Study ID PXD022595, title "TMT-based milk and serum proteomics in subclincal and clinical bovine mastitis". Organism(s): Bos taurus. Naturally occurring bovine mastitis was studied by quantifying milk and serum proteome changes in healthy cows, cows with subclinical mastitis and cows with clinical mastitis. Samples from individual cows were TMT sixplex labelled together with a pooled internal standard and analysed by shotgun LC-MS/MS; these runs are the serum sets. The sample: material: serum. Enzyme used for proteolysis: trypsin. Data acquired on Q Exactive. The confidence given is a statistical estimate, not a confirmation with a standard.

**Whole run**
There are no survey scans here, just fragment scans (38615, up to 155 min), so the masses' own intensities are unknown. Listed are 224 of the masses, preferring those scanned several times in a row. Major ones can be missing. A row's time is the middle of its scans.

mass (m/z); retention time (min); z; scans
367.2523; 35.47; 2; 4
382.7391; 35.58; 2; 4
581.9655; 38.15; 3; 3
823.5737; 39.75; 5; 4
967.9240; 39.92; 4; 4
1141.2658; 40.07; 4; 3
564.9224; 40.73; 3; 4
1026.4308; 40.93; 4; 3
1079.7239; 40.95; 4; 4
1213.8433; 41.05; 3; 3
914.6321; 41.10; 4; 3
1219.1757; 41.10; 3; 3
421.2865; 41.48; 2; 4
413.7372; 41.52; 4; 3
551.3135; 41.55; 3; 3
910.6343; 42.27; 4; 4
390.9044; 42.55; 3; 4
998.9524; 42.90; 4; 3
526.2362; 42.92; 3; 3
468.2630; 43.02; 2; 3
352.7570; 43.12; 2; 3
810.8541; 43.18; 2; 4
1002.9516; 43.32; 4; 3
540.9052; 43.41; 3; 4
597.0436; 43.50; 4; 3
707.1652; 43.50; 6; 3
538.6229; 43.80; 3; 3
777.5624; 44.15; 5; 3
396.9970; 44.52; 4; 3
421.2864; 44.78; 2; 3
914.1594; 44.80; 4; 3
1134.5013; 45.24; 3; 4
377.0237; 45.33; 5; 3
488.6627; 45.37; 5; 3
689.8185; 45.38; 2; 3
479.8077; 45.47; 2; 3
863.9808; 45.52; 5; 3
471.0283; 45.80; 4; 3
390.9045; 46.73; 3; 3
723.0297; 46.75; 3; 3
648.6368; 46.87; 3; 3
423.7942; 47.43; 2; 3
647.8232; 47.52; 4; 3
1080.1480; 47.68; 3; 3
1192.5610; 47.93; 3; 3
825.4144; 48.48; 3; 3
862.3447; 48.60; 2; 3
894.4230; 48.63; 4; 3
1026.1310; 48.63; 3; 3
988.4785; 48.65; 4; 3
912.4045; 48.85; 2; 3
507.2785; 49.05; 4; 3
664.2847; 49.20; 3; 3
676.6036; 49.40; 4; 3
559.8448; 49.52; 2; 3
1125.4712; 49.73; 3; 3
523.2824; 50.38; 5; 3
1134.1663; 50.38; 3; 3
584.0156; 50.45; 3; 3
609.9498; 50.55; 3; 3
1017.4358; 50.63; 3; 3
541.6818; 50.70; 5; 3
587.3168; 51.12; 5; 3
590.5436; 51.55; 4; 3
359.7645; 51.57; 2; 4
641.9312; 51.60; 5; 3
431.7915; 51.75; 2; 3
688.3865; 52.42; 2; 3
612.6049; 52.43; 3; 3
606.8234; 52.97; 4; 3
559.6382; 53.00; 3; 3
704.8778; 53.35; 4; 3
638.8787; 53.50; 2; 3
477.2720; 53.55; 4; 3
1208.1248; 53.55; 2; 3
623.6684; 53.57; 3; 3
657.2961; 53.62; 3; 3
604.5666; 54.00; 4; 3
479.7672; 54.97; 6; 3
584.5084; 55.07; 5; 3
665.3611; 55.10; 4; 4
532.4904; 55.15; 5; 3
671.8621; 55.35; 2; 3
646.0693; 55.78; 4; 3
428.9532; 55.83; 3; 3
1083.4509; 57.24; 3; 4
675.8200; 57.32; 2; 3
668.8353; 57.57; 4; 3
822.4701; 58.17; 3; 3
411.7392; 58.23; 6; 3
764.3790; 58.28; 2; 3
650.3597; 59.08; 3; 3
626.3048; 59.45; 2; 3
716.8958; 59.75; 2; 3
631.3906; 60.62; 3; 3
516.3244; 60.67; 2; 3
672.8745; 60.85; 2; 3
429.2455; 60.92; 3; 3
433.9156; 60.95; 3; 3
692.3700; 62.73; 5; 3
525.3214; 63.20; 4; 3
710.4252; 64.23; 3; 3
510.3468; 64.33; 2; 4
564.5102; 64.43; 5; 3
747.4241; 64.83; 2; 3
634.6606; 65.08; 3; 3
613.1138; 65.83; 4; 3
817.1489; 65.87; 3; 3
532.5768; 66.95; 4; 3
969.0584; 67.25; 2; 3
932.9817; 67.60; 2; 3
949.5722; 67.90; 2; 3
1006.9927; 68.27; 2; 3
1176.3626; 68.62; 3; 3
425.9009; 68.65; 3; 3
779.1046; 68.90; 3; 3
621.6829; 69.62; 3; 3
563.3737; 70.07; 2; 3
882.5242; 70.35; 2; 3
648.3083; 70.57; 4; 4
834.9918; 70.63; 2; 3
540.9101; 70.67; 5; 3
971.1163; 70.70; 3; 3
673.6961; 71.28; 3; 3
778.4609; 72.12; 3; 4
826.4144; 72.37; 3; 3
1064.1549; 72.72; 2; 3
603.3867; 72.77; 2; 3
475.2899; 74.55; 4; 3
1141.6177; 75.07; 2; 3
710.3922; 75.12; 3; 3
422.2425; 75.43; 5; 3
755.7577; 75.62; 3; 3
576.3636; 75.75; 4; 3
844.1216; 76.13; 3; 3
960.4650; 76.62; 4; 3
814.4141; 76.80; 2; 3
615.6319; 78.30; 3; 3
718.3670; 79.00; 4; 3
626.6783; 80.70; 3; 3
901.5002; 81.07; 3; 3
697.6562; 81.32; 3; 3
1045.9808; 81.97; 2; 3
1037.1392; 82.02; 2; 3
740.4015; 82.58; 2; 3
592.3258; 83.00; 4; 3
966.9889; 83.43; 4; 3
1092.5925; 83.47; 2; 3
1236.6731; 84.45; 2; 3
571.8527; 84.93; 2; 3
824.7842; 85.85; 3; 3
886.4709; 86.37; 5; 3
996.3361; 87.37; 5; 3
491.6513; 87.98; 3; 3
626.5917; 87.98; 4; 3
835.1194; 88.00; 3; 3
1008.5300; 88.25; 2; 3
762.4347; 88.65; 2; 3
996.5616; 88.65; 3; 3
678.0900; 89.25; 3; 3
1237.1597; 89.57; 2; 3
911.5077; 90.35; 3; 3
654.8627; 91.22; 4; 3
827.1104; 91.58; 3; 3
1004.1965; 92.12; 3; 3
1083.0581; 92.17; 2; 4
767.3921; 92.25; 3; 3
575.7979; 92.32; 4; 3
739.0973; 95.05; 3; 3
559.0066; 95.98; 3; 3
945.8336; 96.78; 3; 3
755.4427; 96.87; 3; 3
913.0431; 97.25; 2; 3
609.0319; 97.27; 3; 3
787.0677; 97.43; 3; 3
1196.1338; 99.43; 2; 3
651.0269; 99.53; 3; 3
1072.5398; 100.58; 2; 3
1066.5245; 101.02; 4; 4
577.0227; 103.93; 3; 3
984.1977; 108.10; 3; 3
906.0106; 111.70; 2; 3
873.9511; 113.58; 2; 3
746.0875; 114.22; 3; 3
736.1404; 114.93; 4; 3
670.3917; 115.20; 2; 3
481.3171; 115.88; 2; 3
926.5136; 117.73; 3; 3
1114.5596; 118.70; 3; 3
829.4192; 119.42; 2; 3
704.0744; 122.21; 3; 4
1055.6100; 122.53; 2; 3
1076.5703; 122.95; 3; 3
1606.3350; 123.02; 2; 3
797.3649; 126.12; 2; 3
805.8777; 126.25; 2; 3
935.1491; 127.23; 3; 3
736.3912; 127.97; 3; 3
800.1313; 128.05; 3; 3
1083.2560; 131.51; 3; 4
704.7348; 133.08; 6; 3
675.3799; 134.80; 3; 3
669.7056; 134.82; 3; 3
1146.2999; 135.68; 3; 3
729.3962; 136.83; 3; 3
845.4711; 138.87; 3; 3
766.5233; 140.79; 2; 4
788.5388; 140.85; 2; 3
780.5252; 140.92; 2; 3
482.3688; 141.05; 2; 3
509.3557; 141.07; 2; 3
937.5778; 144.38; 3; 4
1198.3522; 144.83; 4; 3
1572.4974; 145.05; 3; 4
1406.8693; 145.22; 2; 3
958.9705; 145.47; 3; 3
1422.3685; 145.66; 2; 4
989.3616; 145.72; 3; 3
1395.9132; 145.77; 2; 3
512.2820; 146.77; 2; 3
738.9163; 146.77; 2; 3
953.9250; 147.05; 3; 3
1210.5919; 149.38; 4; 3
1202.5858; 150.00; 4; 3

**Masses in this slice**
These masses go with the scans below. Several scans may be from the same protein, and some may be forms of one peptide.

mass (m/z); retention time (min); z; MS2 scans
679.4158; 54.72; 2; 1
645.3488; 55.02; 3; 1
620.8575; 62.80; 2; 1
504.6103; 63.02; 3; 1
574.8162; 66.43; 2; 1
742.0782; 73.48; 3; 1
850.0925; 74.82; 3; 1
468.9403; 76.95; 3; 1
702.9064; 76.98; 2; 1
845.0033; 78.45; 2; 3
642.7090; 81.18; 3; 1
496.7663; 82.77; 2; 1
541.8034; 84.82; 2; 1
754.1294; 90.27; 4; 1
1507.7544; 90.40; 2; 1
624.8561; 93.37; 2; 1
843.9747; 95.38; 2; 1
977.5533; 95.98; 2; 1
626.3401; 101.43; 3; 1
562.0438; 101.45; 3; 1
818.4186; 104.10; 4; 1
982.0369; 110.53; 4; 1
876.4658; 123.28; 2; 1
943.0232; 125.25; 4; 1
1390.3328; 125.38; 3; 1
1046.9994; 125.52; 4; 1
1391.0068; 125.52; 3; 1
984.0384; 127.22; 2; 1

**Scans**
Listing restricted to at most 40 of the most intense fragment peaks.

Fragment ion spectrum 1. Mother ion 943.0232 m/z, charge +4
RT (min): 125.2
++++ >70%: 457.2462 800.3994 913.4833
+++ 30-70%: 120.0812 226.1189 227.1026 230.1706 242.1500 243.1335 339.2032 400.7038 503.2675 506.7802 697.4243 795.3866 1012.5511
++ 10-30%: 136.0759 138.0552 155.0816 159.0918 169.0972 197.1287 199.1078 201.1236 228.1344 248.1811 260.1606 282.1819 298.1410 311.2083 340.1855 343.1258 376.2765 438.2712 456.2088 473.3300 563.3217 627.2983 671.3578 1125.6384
Best match: (tmt)-DSAPAELVLSDGTLPAPELSAEPAILSPTPGALVQL
Certainty: 60%
Next best: anything else 40%
Source protein: Alpha-1B-glycoprotein (A1BG, Q2KJF1), if the peptide is right
Labelled peaks: y2 at 260.16 | y7 at 697.42 | b3 at 503.27 | b5 at 671.36 | b6 at 800.40 | b7 at 913.48 | b8 at 1012.55 | b9 at 1125.64 | y2-H2O at 242.15 | y2-NH3 at 243.13 | int(PGA) at 226.12 | int(LPA) at 282.18 | int(PAE) at 298.14 | int(PGAL) at 339.20 | int(PEL) at 340.19 | int(PGALV) at 438.27 | int(PELSAE) at 627.30 | intact tag at 230.17

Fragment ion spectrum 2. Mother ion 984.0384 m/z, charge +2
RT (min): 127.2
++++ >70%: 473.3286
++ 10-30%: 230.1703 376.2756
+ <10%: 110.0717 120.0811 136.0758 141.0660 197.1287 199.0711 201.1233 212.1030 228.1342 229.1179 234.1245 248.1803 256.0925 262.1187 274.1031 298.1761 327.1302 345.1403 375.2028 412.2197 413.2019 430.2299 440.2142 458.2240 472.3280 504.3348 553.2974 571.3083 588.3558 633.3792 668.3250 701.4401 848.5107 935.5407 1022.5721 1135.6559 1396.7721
Best match: unassigned

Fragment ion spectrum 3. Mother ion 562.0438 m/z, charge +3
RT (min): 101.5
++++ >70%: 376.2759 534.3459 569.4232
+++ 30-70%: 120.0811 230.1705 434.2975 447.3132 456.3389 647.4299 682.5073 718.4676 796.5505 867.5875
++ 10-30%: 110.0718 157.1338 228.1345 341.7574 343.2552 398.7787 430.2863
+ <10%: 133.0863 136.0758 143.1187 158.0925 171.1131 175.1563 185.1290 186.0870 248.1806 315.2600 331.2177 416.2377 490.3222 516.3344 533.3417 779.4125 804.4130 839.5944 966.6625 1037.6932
Best match: (tmt)-LILLNAVALSAK(tmt)
Certainty: 99%
Source protein: Factor XIIa inhibitor (P50448)
Labelled peaks: y1 at 376.28 | y2 at 447.31 | y3 at 534.35 | y4 at 647.43 | y5 at 718.47 | b1 at 343.26 | b2 at 456.34 | b3 at 569.42 | b4 at 682.51 | b5 at 796.55 | b6 at 867.59 | b7 at 966.66 | b8 at 1037.69 | y2-NH3 at 430.29 | y3-H2O at 516.33 | a1 at 315.26 | a6 at 839.59 | int(AV-CO) at 143.12 | int(AL-CO) at 157.13 | int(NA-CO) at 158.09 | int(AV) at 171.11 | int(AL) at 185.13 | int(NA) at 186.09 | int(LN) at 228.13 | intact tag at 230.17

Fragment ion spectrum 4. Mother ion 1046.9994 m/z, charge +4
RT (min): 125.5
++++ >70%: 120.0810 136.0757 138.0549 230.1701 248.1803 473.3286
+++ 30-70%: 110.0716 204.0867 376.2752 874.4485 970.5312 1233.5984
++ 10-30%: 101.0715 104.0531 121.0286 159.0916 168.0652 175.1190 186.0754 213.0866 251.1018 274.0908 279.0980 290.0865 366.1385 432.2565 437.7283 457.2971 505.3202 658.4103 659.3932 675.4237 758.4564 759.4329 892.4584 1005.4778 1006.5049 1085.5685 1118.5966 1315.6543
Best match: (tmt)-VQSSQDM(ox)LDYFDFIYDVNLC(cam)GLTEDPDVQVSGIR as its M+1 isotope
Certainty: 85%
Next best: (tmt)-VQSSQDM(ox)LDYFDFIYDVN(deam)LC(cam)GLTEDPDVQVSGIR 5%
Source protein: Factor XIIa inhibitor (P50448)
Labelled peaks (first sequence): y1 at 175.12 | y4 at 432.26 | y6 at 659.39 | y7 at 758.46 | y9 at 970.53 | y10 at 1085.57 | y12 at 1315.65 | b2 at 457.30 | b5 at 759.43 | b6 at 874.45 | imm. Q at 101.07 | imm. M at 104.05 | imm. F at 120.08 | imm. Y at 136.08 | intact tag at 230.17

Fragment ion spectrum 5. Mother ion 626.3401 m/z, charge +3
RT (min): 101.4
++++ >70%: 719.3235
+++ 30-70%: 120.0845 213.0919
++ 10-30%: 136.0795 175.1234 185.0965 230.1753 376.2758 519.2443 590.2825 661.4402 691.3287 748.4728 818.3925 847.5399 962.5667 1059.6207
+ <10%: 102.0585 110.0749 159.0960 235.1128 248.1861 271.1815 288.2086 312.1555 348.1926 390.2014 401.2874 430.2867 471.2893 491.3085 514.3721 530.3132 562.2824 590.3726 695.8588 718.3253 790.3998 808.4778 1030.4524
Best match: (tmt)-C(cam)EAEVPDVSFLLLR
Certainty: 99%
Source protein: Alpha-1B-glycoprotein (A1BG, Q2KJF1)
Labelled peaks: y3 at 401.29 | y4 at 514.37 | y5 at 661.44 | y6 at 748.47 | y7 at 847.54 | y8 at 962.57 | y9 at 1059.62 | y9^2 at 530.31 | b1 at 390.20 | b2 at 519.24 | b3 at 590.28 | b4 at 719.32 | b5 at 818.39 | a3 at 562.28 | a4 at 691.33 | a5 at 790.40 | int(VPD) at 312.16 | int(SFL) at 348.19

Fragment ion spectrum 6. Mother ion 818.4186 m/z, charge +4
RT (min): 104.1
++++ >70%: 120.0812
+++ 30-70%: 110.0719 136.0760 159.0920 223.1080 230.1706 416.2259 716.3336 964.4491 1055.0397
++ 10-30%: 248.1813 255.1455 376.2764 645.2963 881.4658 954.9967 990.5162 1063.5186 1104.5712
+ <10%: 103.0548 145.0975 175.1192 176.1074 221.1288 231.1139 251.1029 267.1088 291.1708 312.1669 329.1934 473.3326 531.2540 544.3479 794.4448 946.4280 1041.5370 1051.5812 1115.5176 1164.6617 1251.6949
Best match: SYWK(tmt)SLGISPFHEFAEVVFTANDSGPR
Certainty: 99%
Source protein: Transthyretin (TTR, O46375)
Labelled peaks: y1 at 175.12 | y3 at 329.19 | y4 at 416.23 | y5 at 531.25 | y6 at 645.30 | y7 at 716.33 | y9 at 964.45 | y10 at 1063.52 | b2 at 251.10 | b4 at 794.44 | b5 at 881.47 | b7 at 1051.58 | b8 at 1164.66 | b9 at 1251.69 | b14^2 at 955.00 | b15^2 at 990.52 | b16^2 at 1055.04 | b17^2 at 1104.57 | y2-NH3 at 255.15 | y3-NH3 at 312.17 | a2 at 223.11 | int(HE) at 267.11 | int(WK(tmt)) at 544.35 | imm. H at 110.07 | imm. F at 120.08 | imm. Y at 136.08 | imm. W at 159.09 | intact tag at 230.17

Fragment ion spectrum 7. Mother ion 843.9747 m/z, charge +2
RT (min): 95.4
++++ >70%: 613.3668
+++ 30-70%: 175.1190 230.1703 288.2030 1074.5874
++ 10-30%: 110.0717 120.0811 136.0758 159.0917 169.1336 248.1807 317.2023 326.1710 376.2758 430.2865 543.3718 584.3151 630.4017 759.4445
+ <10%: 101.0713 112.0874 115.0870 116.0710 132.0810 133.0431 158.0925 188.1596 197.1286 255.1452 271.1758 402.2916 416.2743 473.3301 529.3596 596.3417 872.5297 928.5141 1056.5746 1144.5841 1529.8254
Best match: (tmt)-SLLSELSDPVELR
Certainty: 99%
Source protein: Alpha-1B-glycoprotein (A1BG, Q2KJF1)
Labelled peaks: y1 at 175.12 | y2 at 288.20 | y5 at 613.37 | y8 at 928.51 | y10 at 1144.58 | b1 at 317.20 | b2 at 430.29 | b3 at 543.37 | b4 at 630.40 | b5 at 759.44 | b6 at 872.53 | b8 at 1074.59 | y1-NH3 at 158.09 | y2-NH3 at 271.18 | y5-NH3 at 596.34 | b8-H2O at 1056.57 | a2 at 402.29 | int(PV-CO) at 169.13 | int(PV) at 197.13 | int(PVE) at 326.17 | imm. R-NH3 at 112.09 | intact tag at 230.17

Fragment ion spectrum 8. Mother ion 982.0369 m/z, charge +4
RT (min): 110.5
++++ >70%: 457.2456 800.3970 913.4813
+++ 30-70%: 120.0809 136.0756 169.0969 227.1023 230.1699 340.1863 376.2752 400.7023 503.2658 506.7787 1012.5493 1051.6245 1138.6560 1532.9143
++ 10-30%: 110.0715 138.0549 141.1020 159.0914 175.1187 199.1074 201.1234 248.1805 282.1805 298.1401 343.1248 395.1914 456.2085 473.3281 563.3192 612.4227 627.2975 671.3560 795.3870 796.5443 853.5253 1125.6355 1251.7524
Best match: (tmt)-DSAPAELVLSDGTLPAPELSAEPAILSPTPGALVQLR
Certainty: 90%
Source protein: Alpha-1B-glycoprotein (A1BG, Q2KJF1)
Labelled peaks: y1 at 175.12 | y8 at 853.53 | y10 at 1051.62 | y11 at 1138.66 | y15 at 1532.91 | b3 at 503.27 | b5 at 671.36 | b6 at 800.40 | b7 at 913.48 | b8 at 1012.55 | b9 at 1125.64 | int(LPA) at 282.18 | int(PAE) at 298.14 | int(PEL) at 340.19 | int(PAPE) at 395.19 | int(PELSAE) at 627.30 | intact tag at 230.17

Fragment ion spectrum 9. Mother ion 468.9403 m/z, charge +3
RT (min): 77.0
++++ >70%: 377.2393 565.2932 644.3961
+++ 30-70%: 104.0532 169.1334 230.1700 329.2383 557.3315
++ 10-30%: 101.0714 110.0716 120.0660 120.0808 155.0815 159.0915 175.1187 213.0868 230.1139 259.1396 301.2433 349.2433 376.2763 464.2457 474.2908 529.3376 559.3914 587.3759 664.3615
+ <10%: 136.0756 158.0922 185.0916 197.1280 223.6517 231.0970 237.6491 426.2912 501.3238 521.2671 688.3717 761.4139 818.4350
Best match: (tmt)-FPLGPVTSTTR
Certainty: 99%
Source protein: Alpha-1B-glycoprotein (A1BG, Q2KJF1)
Labelled peaks: y1 at 175.12 | y4 at 464.25 | y5 at 565.29 | y6 at 664.36 | y7 at 761.41 | y8 at 818.44 | b1 at 377.24 | b2 at 474.29 | b3 at 587.38 | b4 at 644.40 | y1-NH3 at 158.09 | y2-NH3 at 259.14 | a1 at 349.24 | int(GP) at 155.08 | int(PV-CO) at 169.13 | int(PV) at 197.13 | imm. F at 120.08 | intact tag at 230.17

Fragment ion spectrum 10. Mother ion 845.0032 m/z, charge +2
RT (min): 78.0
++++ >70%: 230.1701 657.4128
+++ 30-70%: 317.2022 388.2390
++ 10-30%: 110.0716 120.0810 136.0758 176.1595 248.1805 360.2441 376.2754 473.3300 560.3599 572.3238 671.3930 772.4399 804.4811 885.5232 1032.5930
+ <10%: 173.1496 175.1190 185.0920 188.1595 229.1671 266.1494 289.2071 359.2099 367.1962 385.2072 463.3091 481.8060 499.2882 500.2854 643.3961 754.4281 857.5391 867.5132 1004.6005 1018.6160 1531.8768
Best match: (tmt)-SPASVTLFPPSK(tmt)
Certainty: 75%
Next best: anything else 25%
Labelled peaks: y1 at 376.28 | y2 at 463.31 | y3 at 560.36 | y4 at 657.41 | y5 at 804.48 | y7 at 1018.62 | b1 at 317.20 | b4 at 572.32 | b5 at 671.39 | b6 at 772.44 | b7 at 885.52 | b8 at 1032.59 | b6-H2O at 754.43 | b7-H2O at 867.51 | a1 at 289.21 | a5 at 643.40 | a8 at 1004.60 | int(PS) at 185.09 | imm. F at 120.08 | intact tag at 230.17

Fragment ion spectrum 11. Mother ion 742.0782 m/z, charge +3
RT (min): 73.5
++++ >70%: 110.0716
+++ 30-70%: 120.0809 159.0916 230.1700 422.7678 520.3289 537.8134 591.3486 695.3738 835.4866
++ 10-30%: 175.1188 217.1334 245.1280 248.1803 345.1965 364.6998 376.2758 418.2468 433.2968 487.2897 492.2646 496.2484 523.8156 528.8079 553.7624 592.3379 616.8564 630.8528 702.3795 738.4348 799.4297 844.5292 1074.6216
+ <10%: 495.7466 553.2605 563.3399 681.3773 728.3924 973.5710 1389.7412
Best match: (tmt)-K(tmt)AADETWEPFASGK(tmt)
Certainty: 99%
Source protein: Transthyretin (TTR, O46375)
Labelled peaks: y1 at 376.28 | y2 at 433.30 | y3 at 520.33 | y5 at 738.43 | y6 at 835.49 | y6^2 at 418.25 | b4 at 844.53 | b4^2 at 422.77 | b5 at 973.57 | b5^2 at 487.29 | b6 at 1074.62 | b6^2 at 537.81 | b7^2 at 630.85 | b8 at 1389.74 | b8^2 at 695.37 | b6-H2O^2 at 528.81 | int(PF-CO) at 217.13 | int(PF) at 245.13 | imm. F at 120.08 | imm. W at 159.09 | intact tag at 230.17

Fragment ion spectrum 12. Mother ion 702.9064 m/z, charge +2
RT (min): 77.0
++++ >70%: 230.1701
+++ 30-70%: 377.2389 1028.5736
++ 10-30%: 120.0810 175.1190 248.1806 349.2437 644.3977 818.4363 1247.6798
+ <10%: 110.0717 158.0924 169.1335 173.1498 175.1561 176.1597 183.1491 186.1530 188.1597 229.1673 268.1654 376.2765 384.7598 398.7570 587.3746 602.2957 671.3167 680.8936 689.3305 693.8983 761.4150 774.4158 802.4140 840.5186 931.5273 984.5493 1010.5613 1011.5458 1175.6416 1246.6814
The same neutral mass as scan 9, in a different charge state and at about the same time. Shared peaks include scan 9's b1, b3, b4, y1, y7 and y8.
Best match: (tmt)-FPLGPVTSTTR
Certainty: 99%
Source protein: Alpha-1B-glycoprotein (A1BG, Q2KJF1)
Labelled peaks: y1 at 175.12 | y7 at 761.42 | y8 at 818.44 | y9 at 931.53 | y10 at 1028.57 | b1 at 377.24 | b3 at 587.37 | b4 at 644.40 | b6 at 840.52 | y1-NH3 at 158.09 | y10-H2O at 1010.56 | y10-NH3 at 1011.55 | a1 at 349.24 | prec-H2O^2 at 693.90 | int(PLG) at 268.17 | imm. F at 120.08 | intact tag at 230.17

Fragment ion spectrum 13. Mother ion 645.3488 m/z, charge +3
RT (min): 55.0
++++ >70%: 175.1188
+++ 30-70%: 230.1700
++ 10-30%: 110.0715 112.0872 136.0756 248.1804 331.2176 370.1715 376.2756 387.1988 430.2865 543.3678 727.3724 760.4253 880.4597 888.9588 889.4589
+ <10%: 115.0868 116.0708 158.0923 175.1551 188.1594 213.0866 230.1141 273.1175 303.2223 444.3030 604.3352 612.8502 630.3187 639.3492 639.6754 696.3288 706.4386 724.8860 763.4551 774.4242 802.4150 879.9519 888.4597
Best match: (tmt)-TIVYGSSNRPSGVPDR
Certainty: 75%
Next best: anything else 25%
Labelled peaks: y1 at 175.12 | y3 at 387.20 | y6 at 630.32 | y7 at 727.37 | y13^2 at 696.33 | y15^2 at 802.42 | b1 at 331.22 | b2 at 444.30 | b3 at 543.37 | b4 at 706.44 | b5 at 763.46 | b9^2 at 604.34 | b12^2 at 724.89 | b13^2 at 774.42 | b15^2 at 880.46 | y1-NH3 at 158.09 | y2-NH3 at 273.12 | y3-NH3 at 370.17 | a1 at 303.22 | prec-H2O^3 at 639.35 | prec-NH3^3 at 639.68 | int(PD) at 213.09 | imm. R-NH3 at 112.09 | imm. Y at 136.08 | intact tag at 230.17

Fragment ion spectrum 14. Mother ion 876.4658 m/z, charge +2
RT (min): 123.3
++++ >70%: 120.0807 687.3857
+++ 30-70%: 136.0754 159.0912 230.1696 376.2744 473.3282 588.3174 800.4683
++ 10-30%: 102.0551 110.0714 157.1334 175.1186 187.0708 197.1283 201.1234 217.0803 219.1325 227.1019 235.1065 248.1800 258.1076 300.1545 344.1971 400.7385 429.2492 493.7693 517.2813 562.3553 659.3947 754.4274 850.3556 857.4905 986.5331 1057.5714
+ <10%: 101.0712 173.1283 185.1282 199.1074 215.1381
Best match: (tmt)-SAEAVLGEALTDFSL
Certainty: 99%
Source protein: Factor XIIa inhibitor (P50448)
Labelled peaks: y2 at 219.13 | b3 at 517.28 | b4 at 588.32 | b5 at 687.39 | b6 at 800.47 | b7 at 857.49 | b8 at 986.53 | b9 at 1057.57 | y2-H2O at 201.12 | a5 at 659.39 | int(GEA) at 258.11 | int(EAV) at 300.15 | imm. E at 102.06 | imm. F at 120.08 | intact tag at 230.17

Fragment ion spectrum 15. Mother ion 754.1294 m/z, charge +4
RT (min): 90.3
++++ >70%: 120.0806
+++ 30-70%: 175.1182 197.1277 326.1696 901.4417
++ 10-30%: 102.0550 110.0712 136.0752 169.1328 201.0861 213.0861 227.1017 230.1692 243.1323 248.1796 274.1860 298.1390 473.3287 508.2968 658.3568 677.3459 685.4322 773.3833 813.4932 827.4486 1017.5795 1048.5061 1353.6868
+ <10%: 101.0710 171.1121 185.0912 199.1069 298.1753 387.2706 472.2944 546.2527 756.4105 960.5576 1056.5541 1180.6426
Best match: (tmt)-LEGEDQFLEVAEAPEATQATFPVHR
Certainty: 90%
Source protein: Alpha-1B-glycoprotein (A1BG, Q2KJF1)
Labelled peaks: y1 at 175.12 | y4 at 508.30 | y6 at 756.41 | y7 at 827.45 | y9 at 1056.55 | y12 at 1353.69 | y12^2 at 677.35 | b2 at 472.29 | b4 at 658.36 | b5 at 773.38 | b6 at 901.44 | b7 at 1048.51 | int(PV-CO) at 169.13 | int(VA) at 171.11 | int(PV) at 197.13 | int(PE-CO) at 199.11 | int(AE) at 201.09 | int(PE) at 227.10 | int(LE) at 243.13 | int(EAP) at 298.14 | imm. Q at 101.07 | imm. E at 102.06 | imm. H at 110.07 | imm. F at 120.08 | intact tag at 230.17

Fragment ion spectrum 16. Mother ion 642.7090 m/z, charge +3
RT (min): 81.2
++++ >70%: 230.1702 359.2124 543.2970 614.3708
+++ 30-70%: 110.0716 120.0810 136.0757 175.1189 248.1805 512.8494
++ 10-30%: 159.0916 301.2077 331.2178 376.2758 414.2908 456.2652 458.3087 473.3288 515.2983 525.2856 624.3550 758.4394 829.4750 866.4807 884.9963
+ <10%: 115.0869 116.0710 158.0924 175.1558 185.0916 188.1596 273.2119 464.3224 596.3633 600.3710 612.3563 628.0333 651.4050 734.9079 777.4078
Best match: (tmt)-ALWTGALTPGRDAVLR
Certainty: 90%
Source protein: Alpha-1B-glycoprotein (A1BG, Q2KJF1)
Labelled peaks: y1 at 175.12 | y4 at 458.31 | b1 at 301.21 | b2 at 414.29 | b3 at 600.37 | b5 at 758.44 | b6 at 829.48 | b12^2 at 734.91 | y1-NH3 at 158.09 | y8-NH3 at 866.48 | a1 at 273.21 | imm. W at 159.09 | intact tag at 230.17

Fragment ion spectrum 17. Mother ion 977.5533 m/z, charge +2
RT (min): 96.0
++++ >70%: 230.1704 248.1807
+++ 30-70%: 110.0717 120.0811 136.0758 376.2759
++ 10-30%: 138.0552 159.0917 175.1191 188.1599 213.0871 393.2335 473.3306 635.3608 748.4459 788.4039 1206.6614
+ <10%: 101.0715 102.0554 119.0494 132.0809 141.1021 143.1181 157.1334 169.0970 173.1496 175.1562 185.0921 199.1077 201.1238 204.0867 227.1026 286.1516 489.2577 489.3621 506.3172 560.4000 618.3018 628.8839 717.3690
Best match: (tmt)-YIELPFGSEEALK(tmt)
Certainty: 99%
Source protein: Cathepsin S (CTSS, P25326)
Labelled peaks: y1 at 376.28 | y2 at 489.36 | y3 at 560.40 | y9 at 1206.66 | b1 at 393.23 | b2 at 506.32 | b3 at 635.36 | b4 at 748.45 | imm. E at 102.06 | imm. F at 120.08 | imm. Y at 136.08 | intact tag at 230.17

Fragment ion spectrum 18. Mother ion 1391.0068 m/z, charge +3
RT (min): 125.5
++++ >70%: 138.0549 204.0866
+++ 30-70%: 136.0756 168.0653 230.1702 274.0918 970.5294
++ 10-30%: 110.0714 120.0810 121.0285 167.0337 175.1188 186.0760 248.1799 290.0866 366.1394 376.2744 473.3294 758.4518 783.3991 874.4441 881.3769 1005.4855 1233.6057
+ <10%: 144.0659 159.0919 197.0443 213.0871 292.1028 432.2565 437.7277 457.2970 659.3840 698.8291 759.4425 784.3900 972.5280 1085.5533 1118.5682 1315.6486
Best match: (tmt)-VQSSQDMLDYFDFIYDVNLC(cam)GLTEDPDVQVSGIR as its M+3 isotope
Certainty: 85%
Next best: (tmt)-VQSSQDMLDYFDFIYDVN(deam)LC(cam)GLTEDPDVQVSGIR as its M+2 isotope 5%
Source protein: Factor XIIa inhibitor (P50448)
Labelled peaks (first sequence): y1 at 175.12 | y4 at 432.26 | y6 at 659.38 | y7 at 758.45 | y9 at 970.53 | y10 at 1085.55 | y12 at 1315.65 | b2 at 457.30 | b6 at 874.44 | b7 at 1005.49 | b8 at 1118.57 | b9 at 1233.61 | imm. F at 120.08 | imm. Y at 136.08 | intact tag at 230.17

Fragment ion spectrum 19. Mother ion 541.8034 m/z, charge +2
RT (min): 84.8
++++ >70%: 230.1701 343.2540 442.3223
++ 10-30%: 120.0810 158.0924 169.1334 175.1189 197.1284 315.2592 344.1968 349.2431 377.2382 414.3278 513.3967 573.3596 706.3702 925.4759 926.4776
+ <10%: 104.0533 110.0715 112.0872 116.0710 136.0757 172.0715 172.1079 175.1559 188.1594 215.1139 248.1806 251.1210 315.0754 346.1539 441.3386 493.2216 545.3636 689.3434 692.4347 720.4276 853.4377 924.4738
Best match: (tmt)-FPVFMGR
Certainty: 98%
Source protein: Factor XIIa inhibitor (P50448)
Labelled peaks: y1 at 175.12 | y6 at 706.37 | b1 at 377.24 | b3 at 573.36 | b4 at 720.43 | y1-NH3 at 158.09 | y2-NH3 at 215.11 | y3-NH3 at 346.15 | y4-NH3 at 493.22 | y6-NH3 at 689.34 | a1 at 349.24 | a3 at 545.36 | a4 at 692.43 | int(PVF) at 344.20 | imm. M at 104.05 | imm. R-NH3 at 112.09 | imm. F at 120.08 | intact tag at 230.17

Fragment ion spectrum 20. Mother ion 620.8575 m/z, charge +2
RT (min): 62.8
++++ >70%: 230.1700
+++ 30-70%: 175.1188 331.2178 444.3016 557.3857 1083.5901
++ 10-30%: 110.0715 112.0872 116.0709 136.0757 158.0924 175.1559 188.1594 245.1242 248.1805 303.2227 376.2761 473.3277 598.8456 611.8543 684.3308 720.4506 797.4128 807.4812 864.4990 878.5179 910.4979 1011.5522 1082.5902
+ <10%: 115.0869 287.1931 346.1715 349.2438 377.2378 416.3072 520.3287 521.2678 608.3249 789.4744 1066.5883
Best match: (tmt)-TLIYSATSR
Certainty: 75%
Next best: anything else 25%
Labelled peaks: y1 at 175.12 | y5 at 521.27 | y6 at 684.33 | y7 at 797.41 | y8 at 910.50 | b1 at 331.22 | b2 at 444.30 | b3 at 557.39 | b4 at 720.45 | b5 at 807.48 | b6 at 878.52 | b8 at 1066.59 | y1-NH3 at 158.09 | y2-NH3 at 245.12 | y3-NH3 at 346.17 | b5-H2O at 789.47 | a1 at 303.22 | a2 at 416.31 | prec-H2O^2 at 611.85 | imm. R-NH3 at 112.09 | imm. Y at 136.08 | intact tag at 230.17

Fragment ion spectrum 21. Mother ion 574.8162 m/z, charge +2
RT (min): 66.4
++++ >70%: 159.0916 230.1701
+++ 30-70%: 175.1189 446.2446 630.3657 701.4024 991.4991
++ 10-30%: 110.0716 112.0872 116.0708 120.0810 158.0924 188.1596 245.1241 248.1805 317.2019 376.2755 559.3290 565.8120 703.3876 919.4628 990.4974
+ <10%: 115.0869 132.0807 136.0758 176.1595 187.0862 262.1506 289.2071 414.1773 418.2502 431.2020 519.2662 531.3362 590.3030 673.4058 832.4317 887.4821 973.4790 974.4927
Best match: (tmt)-SELAAWSR
Certainty: 99%
Source protein: Alpha-1B-glycoprotein (A1BG, Q2KJF1)
Labelled peaks: y1 at 175.12 | y2 at 262.15 | y4 at 519.27 | y5 at 590.30 | y6 at 703.39 | y7 at 832.43 | b1 at 317.20 | b2 at 446.24 | b3 at 559.33 | b4 at 630.37 | b5 at 701.40 | b6 at 887.48 | y1-NH3 at 158.09 | y2-NH3 at 245.12 | y3-NH3 at 431.20 | a1 at 289.21 | a2 at 418.25 | a3 at 531.34 | a5 at 673.41 | prec-H2O^2 at 565.81 | imm. R-NH3 at 112.09 | imm. W at 159.09 | intact tag at 230.17

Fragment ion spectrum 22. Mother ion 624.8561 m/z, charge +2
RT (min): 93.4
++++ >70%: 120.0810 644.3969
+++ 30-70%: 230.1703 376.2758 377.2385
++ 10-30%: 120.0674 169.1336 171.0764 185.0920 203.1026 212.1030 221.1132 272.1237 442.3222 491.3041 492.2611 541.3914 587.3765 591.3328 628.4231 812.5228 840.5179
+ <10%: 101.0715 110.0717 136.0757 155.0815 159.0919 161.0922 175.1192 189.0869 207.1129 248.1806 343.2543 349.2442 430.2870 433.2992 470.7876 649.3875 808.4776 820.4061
Relative to scan 12, the neutral mass is about 156.10 Da lighter. Recurring here: that scan's b1, b3, b4 and b6.
Best match: (tmt)-FPLGPVTSTT
Certainty: 99%
Source protein: Alpha-1B-glycoprotein (A1BG, Q2KJF1)
Labelled peaks: y1 at 120.07 | y2 at 221.11 | b1 at 377.24 | b3 at 587.38 | b4 at 644.40 | b6 at 840.52 | y2-H2O at 203.10 | a1 at 349.24 | a6 at 812.52 | int(GP) at 155.08 | int(TS-CO) at 161.09 | int(TS-H2O) at 171.08 | int(TS) at 189.09 | imm. F at 120.08 | intact tag at 230.17

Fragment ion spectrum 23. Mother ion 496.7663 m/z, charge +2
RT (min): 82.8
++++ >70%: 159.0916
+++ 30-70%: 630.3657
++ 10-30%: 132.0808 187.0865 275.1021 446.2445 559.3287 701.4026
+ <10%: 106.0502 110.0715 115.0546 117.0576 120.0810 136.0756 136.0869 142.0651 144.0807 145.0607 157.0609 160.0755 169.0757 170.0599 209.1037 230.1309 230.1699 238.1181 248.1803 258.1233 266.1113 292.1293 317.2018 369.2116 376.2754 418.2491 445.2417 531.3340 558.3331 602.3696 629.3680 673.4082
Compared with scan 21, the neutral mass is about 156.10 Da lighter. The peaks in common include that scan's b1, b2, b3, b4 and b5. Shifted by that mass: scan 21's y2 to 106.05 (y1 here).
Best match: (tmt)-SELAAWS
Certainty: 98%
Source protein: Alpha-1B-glycoprotein (A1BG, Q2KJF1)
Labelled peaks: y1 at 106.05 | y2 at 292.13 | b1 at 317.20 | b2 at 446.24 | b3 at 559.33 | b4 at 630.37 | b5 at 701.40 | a2 at 418.25 | a3 at 531.33 | a4 at 602.37 | a5 at 673.41 | int(AW-CO) at 230.13 | int(AW) at 258.12 | imm. W at 159.09 | intact tag at 230.17

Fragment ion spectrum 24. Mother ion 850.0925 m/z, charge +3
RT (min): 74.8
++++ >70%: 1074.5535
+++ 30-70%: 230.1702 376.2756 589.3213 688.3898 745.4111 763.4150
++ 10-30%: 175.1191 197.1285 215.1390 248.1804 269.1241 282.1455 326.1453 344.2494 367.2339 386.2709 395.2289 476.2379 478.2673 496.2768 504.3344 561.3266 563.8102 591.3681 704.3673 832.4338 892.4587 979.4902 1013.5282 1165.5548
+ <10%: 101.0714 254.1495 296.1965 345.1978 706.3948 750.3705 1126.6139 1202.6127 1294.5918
Best match: (tmt)-DMIVGPGNLQEGESEGDSQK(tmt)
Certainty: 99%
Source protein: Factor XIIa inhibitor (P50448)
Labelled peaks: y1 at 376.28 | y2 at 504.33 | y3 at 591.37 | y4 at 706.39 | y5 at 763.42 | y6 at 892.46 | y7 at 979.49 | y9 at 1165.55 | y10 at 1294.59 | b1 at 345.20 | b2 at 476.24 | b3 at 589.32 | b4 at 688.39 | b5 at 745.41 | b8 at 1013.53 | b9 at 1126.61 | a3 at 561.33 | int(VGP) at 254.15 | int(PGN) at 269.12 | int(GPGN) at 326.15 | int(IVGP) at 367.23 | imm. Q at 101.07 | intact tag at 230.17

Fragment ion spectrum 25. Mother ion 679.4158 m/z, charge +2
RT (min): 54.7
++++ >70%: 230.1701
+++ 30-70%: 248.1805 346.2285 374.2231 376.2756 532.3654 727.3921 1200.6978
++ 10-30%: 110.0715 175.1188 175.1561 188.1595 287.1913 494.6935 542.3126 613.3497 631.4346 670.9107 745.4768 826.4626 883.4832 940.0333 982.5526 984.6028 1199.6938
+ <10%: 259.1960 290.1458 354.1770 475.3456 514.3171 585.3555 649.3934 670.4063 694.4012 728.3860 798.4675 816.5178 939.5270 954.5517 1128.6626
Best match: (tmt)-GSPAANVGVK(tmt)
Certainty: 99%
Source protein: Transthyretin (TTR, O46375)
Labelled peaks: y1 at 376.28 | y2 at 475.35 | y3 at 532.37 | y4 at 631.43 | y5 at 745.48 | y6 at 816.52 | y8 at 984.60 | b1 at 287.19 | b2 at 374.22 | b4 at 542.31 | b5 at 613.35 | b6 at 727.39 | b7 at 826.46 | b8 at 883.48 | b9 at 982.55 | a1 at 259.20 | a2 at 346.23 | a4 at 514.32 | a5 at 585.36 | a7 at 798.47 | a9 at 954.55 | prec-H2O^2 at 670.41 | int(PAAN) at 354.18 | intact tag at 230.17 | prec-H2O^2 M+1 at 670.91

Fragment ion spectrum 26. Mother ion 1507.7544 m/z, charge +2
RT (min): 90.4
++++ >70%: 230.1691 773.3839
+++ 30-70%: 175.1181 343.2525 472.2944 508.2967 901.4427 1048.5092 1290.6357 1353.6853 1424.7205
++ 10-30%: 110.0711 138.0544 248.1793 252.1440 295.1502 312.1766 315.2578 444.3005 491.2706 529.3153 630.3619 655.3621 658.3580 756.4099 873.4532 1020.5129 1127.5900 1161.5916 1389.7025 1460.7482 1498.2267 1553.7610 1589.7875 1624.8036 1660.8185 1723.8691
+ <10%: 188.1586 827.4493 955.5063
Best match: (tmt)-LEGEDQFLEVAEAPEATQATFPVHR as its M+1 isotope
Certainty: 99%
Source protein: Alpha-1B-glycoprotein (A1BG, Q2KJF1)
Labelled peaks: y1 at 175.12 | y2 at 312.18 | y4 at 508.30 | y5 at 655.36 | y6 at 756.41 | y7 at 827.45 | y8 at 955.51 | y10 at 1127.59 | y12 at 1353.69 | y13 at 1424.72 | y14 at 1553.76 | y15 at 1624.80 | y16 at 1723.87 | b1 at 343.25 | b2 at 472.29 | b3 at 529.32 | b4 at 658.36 | b5 at 773.38 | b6 at 901.44 | b7 at 1048.51 | b8 at 1161.59 | b9 at 1290.64 | b10 at 1389.70 | b11 at 1460.75 | b12 at 1589.79 | b13 at 1660.82 | y2-NH3 at 295.15 | y4-NH3 at 491.27 | a1 at 315.26 | a2 at 444.30 | a4 at 630.36 | a6 at 873.45 | a7 at 1020.51 | imm. H at 110.07 | intact tag at 230.17

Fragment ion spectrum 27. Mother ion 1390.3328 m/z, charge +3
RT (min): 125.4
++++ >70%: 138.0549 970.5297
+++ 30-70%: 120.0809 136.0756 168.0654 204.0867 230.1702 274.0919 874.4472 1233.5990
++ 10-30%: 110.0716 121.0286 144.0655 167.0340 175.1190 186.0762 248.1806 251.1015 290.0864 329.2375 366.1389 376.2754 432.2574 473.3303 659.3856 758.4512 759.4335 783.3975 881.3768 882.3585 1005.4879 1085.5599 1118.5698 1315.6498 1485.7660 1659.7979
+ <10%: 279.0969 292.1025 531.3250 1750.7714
Best match: (tmt)-VQSSQDMLDYFDFIYDVNLC(cam)GLTEDPDVQVSGIR as its M+1 isotope
Certainty: 85%
Next best: anything else 15%
Source protein: Factor XIIa inhibitor (P50448)
Labelled peaks: y1 at 175.12 | y4 at 432.26 | y5 at 531.33 | y6 at 659.39 | y7 at 758.45 | y9 at 970.53 | y10 at 1085.56 | y12 at 1315.65 | y14 at 1485.77 | b1 at 329.24 | b6 at 874.45 | b7 at 1005.49 | b8 at 1118.57 | b9 at 1233.60 | int(DY-CO) at 251.10 | int(DY) at 279.10 | imm. F at 120.08 | imm. Y at 136.08 | intact tag at 230.17

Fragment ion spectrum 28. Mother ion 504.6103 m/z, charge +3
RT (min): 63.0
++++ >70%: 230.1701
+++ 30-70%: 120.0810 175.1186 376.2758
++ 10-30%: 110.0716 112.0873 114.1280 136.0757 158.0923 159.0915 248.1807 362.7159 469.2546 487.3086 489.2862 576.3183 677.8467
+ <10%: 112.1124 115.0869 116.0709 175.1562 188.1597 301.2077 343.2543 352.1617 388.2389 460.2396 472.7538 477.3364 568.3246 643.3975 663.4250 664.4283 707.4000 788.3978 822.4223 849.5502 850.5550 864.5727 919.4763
Best match: (tmt)-ASTSPDRVFFR
Certainty: 99%
Source protein: Alpha-1B-glycoprotein (A1BG, Q2KJF1)
Labelled peaks: y1 at 175.12 | y3 at 469.25 | y4 at 568.32 | y5^2 at 362.72 | b1 at 301.21 | b2 at 388.24 | b3 at 489.29 | b4 at 576.32 | b6 at 788.40 | b7^2 at 472.75 | y1-NH3 at 158.09 | y5-NH3 at 707.40 | y6-NH3 at 822.42 | y7-NH3 at 919.48 | y7-NH3^2 at 460.24 | imm. R-NH3 at 112.09 | imm. F at 120.08 | intact tag at 230.17

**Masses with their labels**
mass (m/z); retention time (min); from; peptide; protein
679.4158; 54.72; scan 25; (tmt)-GSPAANVGVK(tmt); TTR
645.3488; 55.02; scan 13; (tmt)-TIVYGSSNRPSGVPDR (uncertain); -
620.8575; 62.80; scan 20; (tmt)-TLIYSATSR (uncertain); -
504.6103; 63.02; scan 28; (tmt)-ASTSPDRVFFR; A1BG
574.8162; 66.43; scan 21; (tmt)-SELAAWSR; A1BG
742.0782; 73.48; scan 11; (tmt)-K(tmt)AADETWEPFASGK(tmt); TTR
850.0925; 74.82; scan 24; (tmt)-DMIVGPGNLQEGESEGDSQK(tmt); Factor XIIa inhibitor (P50448)
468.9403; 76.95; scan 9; (tmt)-FPLGPVTSTTR; A1BG
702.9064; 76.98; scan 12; (tmt)-FPLGPVTSTTR; A1BG
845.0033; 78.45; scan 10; (tmt)-SPASVTLFPPSK(tmt) (uncertain); -
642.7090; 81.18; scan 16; (tmt)-ALWTGALTPGRDAVLR; A1BG
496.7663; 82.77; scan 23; (tmt)-SELAAWS; A1BG
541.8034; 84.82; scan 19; (tmt)-FPVFMGR; Factor XIIa inhibitor (P50448)
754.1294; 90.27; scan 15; (tmt)-LEGEDQFLEVAEAPEATQATFPVHR; A1BG
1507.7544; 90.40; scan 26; (tmt)-LEGEDQFLEVAEAPEATQATFPVHR as its M+1 isotope; A1BG
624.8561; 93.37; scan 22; (tmt)-FPLGPVTSTT; A1BG
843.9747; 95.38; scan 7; (tmt)-SLLSELSDPVELR; A1BG
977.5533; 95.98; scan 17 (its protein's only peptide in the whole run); (tmt)-YIELPFGSEEALK(tmt); CTSS (rests on one peptide)
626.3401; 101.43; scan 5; (tmt)-C(cam)EAEVPDVSFLLLR; A1BG
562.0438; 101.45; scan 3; (tmt)-LILLNAVALSAK(tmt); Factor XIIa inhibitor (P50448)
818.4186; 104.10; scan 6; SYWK(tmt)SLGISPFHEFAEVVFTANDSGPR; TTR
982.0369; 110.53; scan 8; (tmt)-DSAPAELVLSDGTLPAPELSAEPAILSPTPGALVQLR; A1BG
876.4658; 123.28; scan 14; (tmt)-SAEAVLGEALTDFSL; Factor XIIa inhibitor (P50448)
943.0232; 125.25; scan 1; (tmt)-DSAPAELVLSDGTLPAPELSAEPAILSPTPGALVQL (uncertain); A1BG, if the peptide is right
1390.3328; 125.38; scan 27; (tmt)-VQSSQDMLDYFDFIYDVNLC(cam)GLTEDPDVQVSGIR as its M+1 isotope; Factor XIIa inhibitor (P50448)
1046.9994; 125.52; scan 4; (tmt)-VQSSQDM(ox)LDYFDFIYDVNLC(cam)GLTEDPDVQVSGIR as its M+1 isotope; Factor XIIa inhibitor (P50448)
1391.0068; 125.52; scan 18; (tmt)-VQSSQDMLDYFDFIYDVNLC(cam)GLTEDPDVQVSGIR as its M+3 isotope; Factor XIIa inhibitor (P50448)
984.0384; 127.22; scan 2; unlabelled; -

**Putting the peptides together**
- Scans 3, 4, 14, 18, 19, 24 and 27: 5 peptides of Factor XIIa inhibitor (P50448). These scans cover residues 24-43, 111-125, 261-272, 377-410 and 456-462 of its 468 residues.
- Scans 5, 7, 8, 9, 12, 15, 16, 21, 22, 23, 26 and 28: 10 peptides of Alpha-1B-glycoprotein (A1BG, Q2KJF1). These scans cover residues 81-91, 155-179, 258-268, 288-332, 415-444 and 487-499 of its 503 residues. Scan 1 may belong here too.
- Scans 6, 11 and 25: 3 peptides of Transthyretin (TTR, O46375). These scans cover residues 42-51, 55-68 and 97-123 of its 147 residues.